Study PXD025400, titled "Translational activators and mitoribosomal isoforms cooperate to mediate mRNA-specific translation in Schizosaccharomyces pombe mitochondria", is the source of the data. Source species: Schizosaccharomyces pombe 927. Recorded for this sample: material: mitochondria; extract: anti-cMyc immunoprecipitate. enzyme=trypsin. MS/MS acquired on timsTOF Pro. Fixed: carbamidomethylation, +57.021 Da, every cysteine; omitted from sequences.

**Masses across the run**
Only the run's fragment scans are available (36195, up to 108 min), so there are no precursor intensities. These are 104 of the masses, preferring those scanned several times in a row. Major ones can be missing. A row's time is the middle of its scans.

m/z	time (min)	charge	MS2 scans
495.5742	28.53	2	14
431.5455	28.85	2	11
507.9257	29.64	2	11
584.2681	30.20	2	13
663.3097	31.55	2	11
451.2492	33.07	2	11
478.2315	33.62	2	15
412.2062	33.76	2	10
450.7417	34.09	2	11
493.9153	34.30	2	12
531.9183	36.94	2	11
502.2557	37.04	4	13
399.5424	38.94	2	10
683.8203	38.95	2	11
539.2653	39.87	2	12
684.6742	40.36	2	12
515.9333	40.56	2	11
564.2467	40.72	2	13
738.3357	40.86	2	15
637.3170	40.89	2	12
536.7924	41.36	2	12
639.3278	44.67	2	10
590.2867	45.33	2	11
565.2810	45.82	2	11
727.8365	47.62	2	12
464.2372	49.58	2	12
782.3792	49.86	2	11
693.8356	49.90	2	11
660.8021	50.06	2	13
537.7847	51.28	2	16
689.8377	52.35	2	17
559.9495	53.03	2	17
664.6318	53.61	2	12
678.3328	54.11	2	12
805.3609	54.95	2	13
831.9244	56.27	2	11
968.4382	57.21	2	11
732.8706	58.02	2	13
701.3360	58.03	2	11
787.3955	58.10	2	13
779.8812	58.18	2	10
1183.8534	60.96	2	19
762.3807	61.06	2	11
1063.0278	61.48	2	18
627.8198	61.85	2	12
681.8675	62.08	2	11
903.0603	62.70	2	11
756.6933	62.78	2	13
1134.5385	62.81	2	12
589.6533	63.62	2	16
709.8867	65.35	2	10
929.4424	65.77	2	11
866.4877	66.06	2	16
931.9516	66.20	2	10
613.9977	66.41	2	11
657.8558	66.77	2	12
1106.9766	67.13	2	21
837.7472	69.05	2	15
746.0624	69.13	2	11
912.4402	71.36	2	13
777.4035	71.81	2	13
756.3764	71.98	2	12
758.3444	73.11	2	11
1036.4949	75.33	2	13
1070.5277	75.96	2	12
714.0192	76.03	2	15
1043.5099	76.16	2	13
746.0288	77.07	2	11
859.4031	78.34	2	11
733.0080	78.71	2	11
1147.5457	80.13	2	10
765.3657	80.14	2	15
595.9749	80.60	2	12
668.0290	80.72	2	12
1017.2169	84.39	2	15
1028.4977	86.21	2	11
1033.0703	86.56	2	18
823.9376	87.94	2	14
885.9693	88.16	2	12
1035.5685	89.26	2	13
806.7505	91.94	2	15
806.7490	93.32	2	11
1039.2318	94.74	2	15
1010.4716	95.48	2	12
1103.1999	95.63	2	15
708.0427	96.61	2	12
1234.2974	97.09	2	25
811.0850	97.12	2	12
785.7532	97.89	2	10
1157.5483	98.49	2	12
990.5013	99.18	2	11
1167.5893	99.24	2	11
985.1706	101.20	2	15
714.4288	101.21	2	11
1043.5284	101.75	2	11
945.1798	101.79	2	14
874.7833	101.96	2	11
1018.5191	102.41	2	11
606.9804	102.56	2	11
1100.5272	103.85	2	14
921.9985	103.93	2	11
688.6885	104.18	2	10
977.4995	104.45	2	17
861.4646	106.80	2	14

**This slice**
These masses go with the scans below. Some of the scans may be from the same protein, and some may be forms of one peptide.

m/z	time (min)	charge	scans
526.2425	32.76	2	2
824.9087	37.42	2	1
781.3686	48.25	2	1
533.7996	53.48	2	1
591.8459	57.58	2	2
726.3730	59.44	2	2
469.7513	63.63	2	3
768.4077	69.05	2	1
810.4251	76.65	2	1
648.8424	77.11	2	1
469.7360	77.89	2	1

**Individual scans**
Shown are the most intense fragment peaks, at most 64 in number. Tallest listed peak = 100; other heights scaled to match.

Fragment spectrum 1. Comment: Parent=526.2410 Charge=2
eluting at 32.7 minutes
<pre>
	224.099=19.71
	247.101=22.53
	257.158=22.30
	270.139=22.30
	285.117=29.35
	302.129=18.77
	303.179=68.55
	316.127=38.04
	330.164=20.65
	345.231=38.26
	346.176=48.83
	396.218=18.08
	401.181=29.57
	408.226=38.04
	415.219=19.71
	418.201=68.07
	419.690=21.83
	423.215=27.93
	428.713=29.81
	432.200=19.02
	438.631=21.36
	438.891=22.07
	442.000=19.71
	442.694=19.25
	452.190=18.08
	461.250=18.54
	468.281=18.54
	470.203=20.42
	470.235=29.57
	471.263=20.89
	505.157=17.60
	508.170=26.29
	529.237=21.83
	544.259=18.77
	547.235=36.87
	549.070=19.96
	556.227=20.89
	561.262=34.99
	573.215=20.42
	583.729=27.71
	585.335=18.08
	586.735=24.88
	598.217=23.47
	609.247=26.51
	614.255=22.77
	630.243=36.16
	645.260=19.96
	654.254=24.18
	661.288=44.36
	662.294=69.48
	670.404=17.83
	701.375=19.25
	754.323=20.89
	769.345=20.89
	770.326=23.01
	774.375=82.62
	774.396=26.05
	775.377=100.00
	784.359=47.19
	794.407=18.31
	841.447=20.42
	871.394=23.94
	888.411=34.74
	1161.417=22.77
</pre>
Assigned peaks:
* 303.18 = y2 +QR
* 418.20 = y3 +D
* 661.29 = y5 +NE
* 774.38 = y6 +I
* 888.41 = y7 +N
* 401.18 = y3-NH3
* 529.24 = y4-H2O
* 871.39 = y7-NH3
Proposed sequence: YNINEDQR (confidence 99%)

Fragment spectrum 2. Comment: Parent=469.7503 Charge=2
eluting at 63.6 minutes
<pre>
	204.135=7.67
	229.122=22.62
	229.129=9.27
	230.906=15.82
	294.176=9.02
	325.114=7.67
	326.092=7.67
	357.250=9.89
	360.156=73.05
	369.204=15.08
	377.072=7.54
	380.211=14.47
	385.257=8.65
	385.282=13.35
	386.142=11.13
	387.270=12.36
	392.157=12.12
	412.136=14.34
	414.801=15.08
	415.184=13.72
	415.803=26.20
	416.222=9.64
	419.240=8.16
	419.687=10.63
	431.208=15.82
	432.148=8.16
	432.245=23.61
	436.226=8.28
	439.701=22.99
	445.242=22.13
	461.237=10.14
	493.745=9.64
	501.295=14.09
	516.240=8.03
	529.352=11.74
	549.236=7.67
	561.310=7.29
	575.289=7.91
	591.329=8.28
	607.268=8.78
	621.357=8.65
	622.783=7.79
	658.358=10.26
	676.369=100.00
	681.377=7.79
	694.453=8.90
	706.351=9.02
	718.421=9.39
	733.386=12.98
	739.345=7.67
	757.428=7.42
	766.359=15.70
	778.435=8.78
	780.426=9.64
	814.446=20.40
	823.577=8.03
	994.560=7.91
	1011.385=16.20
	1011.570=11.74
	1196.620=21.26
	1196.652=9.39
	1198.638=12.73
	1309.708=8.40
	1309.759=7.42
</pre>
Assigned peaks:
* 204.14 = y2 +GK
* 432.25 = y4 +DI
* 676.37 = y6 +PF
* 561.31 = y5-H2O
* 658.36 = y6-H2O
* 757.43 = y7-H2O
* 461.24 = precursor-NH3++
Proposed sequence: YVPFDIGK (confidence 90%)

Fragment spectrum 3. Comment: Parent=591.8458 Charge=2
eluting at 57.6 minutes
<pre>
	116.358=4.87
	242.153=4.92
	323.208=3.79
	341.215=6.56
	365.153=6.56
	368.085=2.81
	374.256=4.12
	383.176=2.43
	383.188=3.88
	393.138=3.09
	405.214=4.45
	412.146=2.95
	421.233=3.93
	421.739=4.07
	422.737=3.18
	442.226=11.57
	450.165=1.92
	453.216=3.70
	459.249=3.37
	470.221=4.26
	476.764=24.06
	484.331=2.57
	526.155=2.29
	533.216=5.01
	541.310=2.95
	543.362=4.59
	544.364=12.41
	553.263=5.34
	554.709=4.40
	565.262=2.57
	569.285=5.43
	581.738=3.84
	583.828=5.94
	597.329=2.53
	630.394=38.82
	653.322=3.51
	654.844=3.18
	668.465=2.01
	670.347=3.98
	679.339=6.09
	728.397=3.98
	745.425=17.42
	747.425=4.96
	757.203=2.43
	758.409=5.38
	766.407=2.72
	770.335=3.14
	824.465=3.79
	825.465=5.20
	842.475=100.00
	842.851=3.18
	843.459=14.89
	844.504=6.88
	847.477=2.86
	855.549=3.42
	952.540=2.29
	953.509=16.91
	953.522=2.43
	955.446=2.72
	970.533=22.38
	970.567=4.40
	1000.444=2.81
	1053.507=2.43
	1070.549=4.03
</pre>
Assigned peaks:
* 543.36 = y5
* 630.39 = y6 +S
* 745.43 = y7 +D
* 842.48 = y8 +P
* 421.74 = y8++
* 970.53 = y9 +Q
* 341.22 = b3 +VIQ
* 728.40 = y7-NH3
* 824.47 = y8-H2O
* 953.51 = y9-NH3
* 476.76 = y9-H2O++
* 323.21 = b3-H2O
* 679.34 = b7-H2O
Proposed sequence: VIQPDSGLVVR (confidence 99%)

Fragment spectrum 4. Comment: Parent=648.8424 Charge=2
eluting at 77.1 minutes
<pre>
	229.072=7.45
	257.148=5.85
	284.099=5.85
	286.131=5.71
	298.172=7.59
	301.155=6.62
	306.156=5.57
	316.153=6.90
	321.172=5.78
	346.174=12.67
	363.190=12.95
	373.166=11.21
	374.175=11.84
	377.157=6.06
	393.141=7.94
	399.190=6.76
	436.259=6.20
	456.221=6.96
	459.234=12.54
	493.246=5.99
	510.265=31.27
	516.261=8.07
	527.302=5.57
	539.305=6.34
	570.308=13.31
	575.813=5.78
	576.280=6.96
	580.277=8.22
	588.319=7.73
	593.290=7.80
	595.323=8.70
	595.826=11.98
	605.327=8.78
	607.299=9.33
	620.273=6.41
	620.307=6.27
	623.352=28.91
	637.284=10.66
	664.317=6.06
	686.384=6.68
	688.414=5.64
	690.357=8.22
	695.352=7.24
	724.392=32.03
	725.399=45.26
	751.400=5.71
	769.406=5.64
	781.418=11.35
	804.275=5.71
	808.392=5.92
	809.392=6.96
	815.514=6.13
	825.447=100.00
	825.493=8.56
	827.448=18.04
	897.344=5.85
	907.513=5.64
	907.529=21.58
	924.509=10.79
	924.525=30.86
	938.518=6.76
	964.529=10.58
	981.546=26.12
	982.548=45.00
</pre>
Assigned peaks:
* 510.27 = y4
* 623.35 = y5 +L
* 724.39 = y6 +T
* 825.45 = y7 +T
* 924.51 = y8 +V
* 981.55 = y9 +G
* 605.33 = y11++ +DL
* 316.15 = b3 +SDL
* 373.17 = b4 +G
* 346.17 = y3-NH3
* 493.25 = y4-NH3
* 964.53 = y9-NH3
* 539.31 = y10-NH3++
* 769.41 = b8-H2O
Proposed sequence: SDLGVTTLFTSR (confidence 99%)

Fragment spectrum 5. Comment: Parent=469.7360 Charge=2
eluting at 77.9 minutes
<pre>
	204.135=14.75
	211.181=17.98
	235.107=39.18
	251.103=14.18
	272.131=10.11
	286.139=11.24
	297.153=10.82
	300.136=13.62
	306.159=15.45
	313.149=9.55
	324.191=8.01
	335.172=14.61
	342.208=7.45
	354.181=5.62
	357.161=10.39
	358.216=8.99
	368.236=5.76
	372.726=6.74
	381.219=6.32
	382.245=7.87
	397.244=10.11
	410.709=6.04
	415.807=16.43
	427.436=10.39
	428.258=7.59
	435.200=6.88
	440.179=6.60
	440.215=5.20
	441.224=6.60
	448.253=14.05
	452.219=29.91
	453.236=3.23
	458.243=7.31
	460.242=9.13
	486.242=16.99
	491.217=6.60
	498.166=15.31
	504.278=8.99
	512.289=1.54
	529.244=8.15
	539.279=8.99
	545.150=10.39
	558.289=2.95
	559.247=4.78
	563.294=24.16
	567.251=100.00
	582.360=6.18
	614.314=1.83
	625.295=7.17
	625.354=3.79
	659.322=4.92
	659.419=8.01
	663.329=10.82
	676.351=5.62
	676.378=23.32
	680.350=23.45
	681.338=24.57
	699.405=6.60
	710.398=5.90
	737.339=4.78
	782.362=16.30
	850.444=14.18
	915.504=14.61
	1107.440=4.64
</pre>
Assigned peaks:
* 204.14 = y2 +GK
* 335.17 = y3 +M
* 448.25 = y4 +L
* 563.29 = y5 +D
* 676.38 = y6 +I
* 491.22 = b4
* 235.11 = a2
Proposed sequence: DFIDLMGK (confidence 99%)

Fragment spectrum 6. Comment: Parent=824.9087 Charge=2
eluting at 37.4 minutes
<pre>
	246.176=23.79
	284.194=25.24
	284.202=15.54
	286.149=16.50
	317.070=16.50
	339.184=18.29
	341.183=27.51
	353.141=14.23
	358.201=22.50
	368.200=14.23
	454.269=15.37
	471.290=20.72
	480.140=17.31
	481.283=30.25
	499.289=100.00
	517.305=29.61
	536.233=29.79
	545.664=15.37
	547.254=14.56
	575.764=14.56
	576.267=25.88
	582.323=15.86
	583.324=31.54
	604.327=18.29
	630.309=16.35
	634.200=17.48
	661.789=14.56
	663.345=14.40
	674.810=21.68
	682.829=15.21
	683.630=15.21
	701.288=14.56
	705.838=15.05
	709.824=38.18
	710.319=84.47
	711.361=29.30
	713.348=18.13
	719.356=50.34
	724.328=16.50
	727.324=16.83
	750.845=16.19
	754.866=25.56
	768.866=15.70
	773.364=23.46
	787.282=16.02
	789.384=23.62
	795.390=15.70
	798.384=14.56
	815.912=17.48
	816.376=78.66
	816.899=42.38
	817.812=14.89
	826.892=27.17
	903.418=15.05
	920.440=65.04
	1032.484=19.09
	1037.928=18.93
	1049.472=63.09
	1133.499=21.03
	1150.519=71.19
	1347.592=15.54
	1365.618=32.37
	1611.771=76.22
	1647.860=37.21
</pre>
Assigned peaks:
* 517.31 = y5
* 604.33 = y6 +S
* 719.36 = y7 +D
* 920.44 = y9 +NS
* 1049.47 = y10 +E
* 1150.52 = y11 +T
* 575.76 = y11++
* 1365.62 = y13 +NT
* 284.19 = b3 +IVA
* 499.29 = b5 +NT
* 903.42 = y9-NH3
* 1133.50 = y11-NH3
* 1347.59 = y13-H2O
* 674.81 = y13-NH3++
* 709.82 = y14-H2O++
* 710.32 = y14-NH3++
* 481.28 = b5-H2O
* 582.32 = b6-H2O
* 711.36 = b7-H2O
* 471.29 = a5
* 815.91 = precursor-H2O++
* 816.38 = precursor-NH3++
Proposed sequence: IVANTTENSDSAEAVK (confidence 90%)

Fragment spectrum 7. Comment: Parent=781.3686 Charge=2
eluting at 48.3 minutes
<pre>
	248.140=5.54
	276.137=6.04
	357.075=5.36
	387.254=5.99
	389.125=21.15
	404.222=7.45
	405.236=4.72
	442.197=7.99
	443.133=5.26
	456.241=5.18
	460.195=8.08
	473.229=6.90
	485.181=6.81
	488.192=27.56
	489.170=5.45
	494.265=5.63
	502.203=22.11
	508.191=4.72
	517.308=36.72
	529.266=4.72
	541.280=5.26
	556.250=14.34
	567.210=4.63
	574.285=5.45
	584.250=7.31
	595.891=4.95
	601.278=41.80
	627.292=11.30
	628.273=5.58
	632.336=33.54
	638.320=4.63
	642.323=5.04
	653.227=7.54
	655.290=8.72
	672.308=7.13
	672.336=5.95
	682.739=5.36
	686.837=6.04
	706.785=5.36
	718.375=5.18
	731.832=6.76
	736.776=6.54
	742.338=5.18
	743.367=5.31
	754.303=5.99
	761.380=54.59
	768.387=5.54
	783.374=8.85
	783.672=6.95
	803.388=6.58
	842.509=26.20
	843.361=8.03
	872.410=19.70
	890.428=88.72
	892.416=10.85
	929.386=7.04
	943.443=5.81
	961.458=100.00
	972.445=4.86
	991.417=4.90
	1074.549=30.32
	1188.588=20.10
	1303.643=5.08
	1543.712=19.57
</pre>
Assigned peaks:
* 404.22 = y3 +QTR
* 517.31 = y4 +I
* 632.34 = y5 +D
* 761.38 = y6 +E
* 890.43 = y7 +E
* 961.46 = y8 +A
* 1074.55 = y9 +L
* 1188.59 = y10 +N
* 731.83 = y12++ +CN
* 488.19 = b4
* 601.28 = b5 +L
* 672.31 = b6 +A
* 743.37 = y6-H2O
* 872.41 = y7-H2O
* 943.44 = y8-H2O
* 529.27 = y9-NH3++
* 584.25 = b5-NH3
* 655.29 = b6-NH3
* 460.20 = a4
* 389.13 = CNN internal
Proposed sequence: VCNNLAEEDIQTR (confidence 99%)

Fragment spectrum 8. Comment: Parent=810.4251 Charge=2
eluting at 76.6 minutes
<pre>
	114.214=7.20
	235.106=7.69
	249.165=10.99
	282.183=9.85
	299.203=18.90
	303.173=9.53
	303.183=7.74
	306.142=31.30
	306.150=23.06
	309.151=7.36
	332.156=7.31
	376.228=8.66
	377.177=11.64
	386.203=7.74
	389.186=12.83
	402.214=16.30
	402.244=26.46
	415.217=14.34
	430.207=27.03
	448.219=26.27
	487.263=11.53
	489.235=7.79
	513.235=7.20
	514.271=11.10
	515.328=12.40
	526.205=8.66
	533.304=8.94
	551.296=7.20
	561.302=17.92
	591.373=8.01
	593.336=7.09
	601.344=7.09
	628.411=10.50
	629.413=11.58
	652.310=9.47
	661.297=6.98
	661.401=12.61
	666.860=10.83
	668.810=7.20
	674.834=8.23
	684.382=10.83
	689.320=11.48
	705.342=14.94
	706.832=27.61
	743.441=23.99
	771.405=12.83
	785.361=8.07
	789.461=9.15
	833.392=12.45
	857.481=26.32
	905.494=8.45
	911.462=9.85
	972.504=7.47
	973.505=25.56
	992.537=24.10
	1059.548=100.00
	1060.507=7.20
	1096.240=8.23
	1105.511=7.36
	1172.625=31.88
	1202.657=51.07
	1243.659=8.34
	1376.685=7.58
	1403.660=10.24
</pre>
Assigned peaks:
* 303.17 = y2 +QR
* 402.24 = y3 +V
* 515.33 = y4 +L
* 628.41 = y5 +I
* 743.44 = y6 +D
* 857.48 = y7 +N
* 972.50 = y8 +D
* 1059.55 = y9 +S
* 1172.63 = y10 +I
* 1243.66 = y11 +A
* 235.11 = b2 +SF
* 306.14 = b3 +A
* 377.18 = b4 +A
* 448.22 = b5 +A
* 561.30 = b6 +I
* 1105.51 = b11
* 430.21 = b5-H2O
* 533.30 = a6
Proposed sequence: SFAAAISDNDILVQR (confidence 99%)

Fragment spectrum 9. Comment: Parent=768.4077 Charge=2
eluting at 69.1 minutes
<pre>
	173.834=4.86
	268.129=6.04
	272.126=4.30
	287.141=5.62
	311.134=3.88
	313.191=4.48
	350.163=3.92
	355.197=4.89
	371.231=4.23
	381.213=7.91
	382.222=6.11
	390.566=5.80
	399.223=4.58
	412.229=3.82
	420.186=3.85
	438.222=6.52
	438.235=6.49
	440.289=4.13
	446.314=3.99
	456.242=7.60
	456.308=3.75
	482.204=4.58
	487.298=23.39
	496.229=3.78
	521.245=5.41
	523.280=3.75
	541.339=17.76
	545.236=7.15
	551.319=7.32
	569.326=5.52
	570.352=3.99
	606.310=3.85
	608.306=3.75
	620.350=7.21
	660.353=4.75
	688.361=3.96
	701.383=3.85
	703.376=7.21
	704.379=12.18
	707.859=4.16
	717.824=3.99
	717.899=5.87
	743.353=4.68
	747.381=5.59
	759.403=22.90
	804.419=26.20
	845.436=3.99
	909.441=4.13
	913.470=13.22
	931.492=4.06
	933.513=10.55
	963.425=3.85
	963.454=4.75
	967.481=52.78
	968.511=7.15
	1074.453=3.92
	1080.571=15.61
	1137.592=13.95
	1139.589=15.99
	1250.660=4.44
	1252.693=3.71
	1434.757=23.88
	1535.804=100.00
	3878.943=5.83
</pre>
Assigned peaks:
* 487.30 = y4
* 703.38 = y6 +TD
* 804.42 = y7 +T
* 967.48 = y8 +Y
* 1080.57 = y9 +I
* 1137.59 = y10 +G
* 1250.66 = y11 +L
* 1434.76 = y13 +PS
* 399.22 = b4
* 456.24 = b5 +G
* 569.33 = b6 +I
* 660.35 = y12-H2O++
* 268.13 = b3-H2O
* 381.21 = b4-H2O
* 438.24 = b5-H2O
* 551.32 = b6-H2O
* 371.23 = a4
* 759.40 = precursor-H2O++
* 1535.80 = precursor
* 355.20 = PSLG internal
Proposed sequence: TPSLGIYTTDAQLR (confidence 99%)

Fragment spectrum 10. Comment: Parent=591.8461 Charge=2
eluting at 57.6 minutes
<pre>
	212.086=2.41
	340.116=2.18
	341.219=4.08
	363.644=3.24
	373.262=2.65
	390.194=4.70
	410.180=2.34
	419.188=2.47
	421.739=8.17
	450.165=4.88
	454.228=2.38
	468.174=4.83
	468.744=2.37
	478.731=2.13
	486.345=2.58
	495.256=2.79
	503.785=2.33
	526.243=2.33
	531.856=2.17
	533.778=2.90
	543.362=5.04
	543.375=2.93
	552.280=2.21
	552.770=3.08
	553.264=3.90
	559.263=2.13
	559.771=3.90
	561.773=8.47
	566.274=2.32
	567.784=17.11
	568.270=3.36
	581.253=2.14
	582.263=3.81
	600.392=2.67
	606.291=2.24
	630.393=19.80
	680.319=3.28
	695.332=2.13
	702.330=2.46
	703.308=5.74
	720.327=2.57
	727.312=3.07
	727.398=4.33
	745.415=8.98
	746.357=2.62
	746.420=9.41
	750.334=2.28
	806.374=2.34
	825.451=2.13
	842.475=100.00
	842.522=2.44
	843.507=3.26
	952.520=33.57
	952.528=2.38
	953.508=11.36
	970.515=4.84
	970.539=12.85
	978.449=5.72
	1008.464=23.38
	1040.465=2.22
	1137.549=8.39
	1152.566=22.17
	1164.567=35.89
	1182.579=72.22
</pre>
The same precursor as scan 3 and at about the same time. The peaks in common include scan 3's b3, y5, y6, y7, y8, y8++ and y9.
Assigned peaks:
* 373.26 = y3 +VVR
* 486.35 = y4 +L
* 543.36 = y5 +G
* 630.39 = y6 +S
* 745.42 = y7 +D
* 842.48 = y8 +P
* 421.74 = y8++
* 970.54 = y9 +Q
* 341.22 = b3 +VIQ
* 727.40 = y7-H2O
* 825.45 = y8-NH3
* 952.52 = y9-H2O
* 953.51 = y9-NH3
* 680.32 = b7-NH3
* 454.23 = IQPD internal
Proposed sequence: VIQPDSGLVVR (confidence 99%)

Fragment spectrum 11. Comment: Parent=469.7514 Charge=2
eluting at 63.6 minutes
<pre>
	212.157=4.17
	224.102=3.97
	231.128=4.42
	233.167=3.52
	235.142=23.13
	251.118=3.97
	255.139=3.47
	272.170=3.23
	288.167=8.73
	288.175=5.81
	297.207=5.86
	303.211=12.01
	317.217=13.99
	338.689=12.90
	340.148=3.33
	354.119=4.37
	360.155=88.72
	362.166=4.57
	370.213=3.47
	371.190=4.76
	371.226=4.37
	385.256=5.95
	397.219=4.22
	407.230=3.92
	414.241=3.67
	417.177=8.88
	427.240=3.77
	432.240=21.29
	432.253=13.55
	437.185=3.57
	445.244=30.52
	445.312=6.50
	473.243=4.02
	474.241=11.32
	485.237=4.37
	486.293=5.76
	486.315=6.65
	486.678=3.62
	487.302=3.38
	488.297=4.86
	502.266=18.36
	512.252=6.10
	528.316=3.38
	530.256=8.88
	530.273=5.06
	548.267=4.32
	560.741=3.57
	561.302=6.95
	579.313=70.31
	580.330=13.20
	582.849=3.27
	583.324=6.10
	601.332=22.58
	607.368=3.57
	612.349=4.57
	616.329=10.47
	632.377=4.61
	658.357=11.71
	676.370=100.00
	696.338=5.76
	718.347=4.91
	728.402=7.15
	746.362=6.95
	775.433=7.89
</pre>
Assigned peaks:
* 317.22 = y3 +IGK
* 432.24 = y4 +D
* 579.31 = y5 +F
* 676.37 = y6 +P
* 338.69 = y6++
* 775.43 = y7 +V
* 414.24 = y4-H2O
* 561.30 = y5-H2O
* 658.36 = y6-H2O
* 235.14 = a2
* 360.16 = PFD internal
* 530.26 = PFDIG internal
Proposed sequence: YVPFDIGK (confidence 99%)

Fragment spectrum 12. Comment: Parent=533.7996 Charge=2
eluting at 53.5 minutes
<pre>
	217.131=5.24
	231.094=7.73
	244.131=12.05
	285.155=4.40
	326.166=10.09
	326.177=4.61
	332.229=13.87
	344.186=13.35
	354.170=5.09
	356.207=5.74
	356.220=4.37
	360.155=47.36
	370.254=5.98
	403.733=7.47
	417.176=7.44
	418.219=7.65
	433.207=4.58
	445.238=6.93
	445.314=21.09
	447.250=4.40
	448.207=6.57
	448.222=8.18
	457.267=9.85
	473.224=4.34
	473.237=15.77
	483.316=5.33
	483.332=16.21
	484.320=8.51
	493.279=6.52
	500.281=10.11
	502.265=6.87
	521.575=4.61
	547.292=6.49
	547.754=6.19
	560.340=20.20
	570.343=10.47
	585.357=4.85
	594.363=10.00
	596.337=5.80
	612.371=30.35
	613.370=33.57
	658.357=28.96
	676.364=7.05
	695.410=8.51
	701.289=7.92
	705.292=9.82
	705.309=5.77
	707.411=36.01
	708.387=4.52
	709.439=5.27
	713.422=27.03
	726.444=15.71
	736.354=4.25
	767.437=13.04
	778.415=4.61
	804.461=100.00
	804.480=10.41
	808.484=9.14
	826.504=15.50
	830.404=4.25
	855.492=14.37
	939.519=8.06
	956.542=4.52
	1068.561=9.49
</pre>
Relative to scan 11, the neutral mass is about 128.10 Da heavier. Shifted by that mass: scan 11's y3 to 445.31 (y4 here), y4 to 560.34 (y5 here), y5 to 707.41 (y6 here), y6 to 804.46 (y7 here).
Assigned peaks:
* 332.23 = y3 +GKK
* 445.31 = y4 +I
* 560.34 = y5 +D
* 707.41 = y6 +F
* 804.46 = y7 +P
* 360.16 = PFD internal
* 433.21 = FDIG internal
* 473.24 = PFDI internal
* 658.36 = PFDIGK internal
Proposed sequence: YVPFDIGKK (confidence 99%)

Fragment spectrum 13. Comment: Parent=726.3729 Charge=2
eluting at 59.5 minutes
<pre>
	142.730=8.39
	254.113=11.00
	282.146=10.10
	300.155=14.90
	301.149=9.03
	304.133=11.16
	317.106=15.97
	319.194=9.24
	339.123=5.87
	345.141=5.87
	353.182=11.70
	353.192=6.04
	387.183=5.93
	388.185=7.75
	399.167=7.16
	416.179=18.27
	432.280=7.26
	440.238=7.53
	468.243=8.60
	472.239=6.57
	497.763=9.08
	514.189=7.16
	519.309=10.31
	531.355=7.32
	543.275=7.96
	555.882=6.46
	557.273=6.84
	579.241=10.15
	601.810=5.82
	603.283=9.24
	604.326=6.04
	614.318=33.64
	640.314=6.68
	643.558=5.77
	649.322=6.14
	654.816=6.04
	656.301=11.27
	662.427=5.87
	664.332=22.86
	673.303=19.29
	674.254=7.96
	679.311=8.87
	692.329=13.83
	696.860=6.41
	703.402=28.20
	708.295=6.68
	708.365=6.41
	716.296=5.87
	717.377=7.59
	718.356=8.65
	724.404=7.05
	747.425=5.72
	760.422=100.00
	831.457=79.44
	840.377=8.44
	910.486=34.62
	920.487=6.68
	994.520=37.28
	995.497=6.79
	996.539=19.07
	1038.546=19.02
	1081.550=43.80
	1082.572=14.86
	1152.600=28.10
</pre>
Assigned peaks:
* 319.19 = y3 +TAK
* 432.28 = y4 +L
* 519.31 = y5 +S
* 703.40 = y7 +PS
* 760.42 = y8 +G
* 831.46 = y9 +A
* 994.52 = y10 +Y
* 497.76 = y10++
* 1081.55 = y11 +S
* 1152.60 = y12 +A
* 300.16 = b3 +EGI
* 692.33 = b7
* 282.15 = b3-H2O
* 353.18 = b4-H2O
* 603.28 = b6-H2O
* 664.33 = a7
* 717.38 = precursor-H2O++
Proposed sequence: EGIASYAGPSSLTAK (confidence 99%)

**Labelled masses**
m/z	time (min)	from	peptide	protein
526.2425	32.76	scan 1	YNINEDQR	dop1
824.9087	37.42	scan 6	IVANTTENSDSAEAVK	dop1
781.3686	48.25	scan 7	VCNNLAEEDIQTR	dop1
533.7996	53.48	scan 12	YVPFDIGKK	rer1
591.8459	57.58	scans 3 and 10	VIQPDSGLVVR	dop1
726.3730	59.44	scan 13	EGIASYAGPSSLTAK	dop1
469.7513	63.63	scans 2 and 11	YVPFDIGK	rer1
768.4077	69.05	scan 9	TPSLGIYTTDAQLR	dop1
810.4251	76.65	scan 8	SFAAAISDNDILVQR	dop1
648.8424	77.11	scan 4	SDLGVTTLFTSR	dop1
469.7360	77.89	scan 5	DFIDLMGK	dop1

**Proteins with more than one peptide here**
- Scans 1, 3, 4, 5, 6, 7, 8, 9, 10 and 13: 9 peptides of Protein dop1 (dop1, Q9C0Z4). These scans cover residues 207-245, 421-436, 755-762, 1165-1179, 1251-1258, 1427-1438 and 1615-1628 of its 1687 residues.
- Scans 2, 11 and 12: 2 peptides of Protein rer1 (rer1, Q10358). These scans cover residues 171-179 of its 184 residues.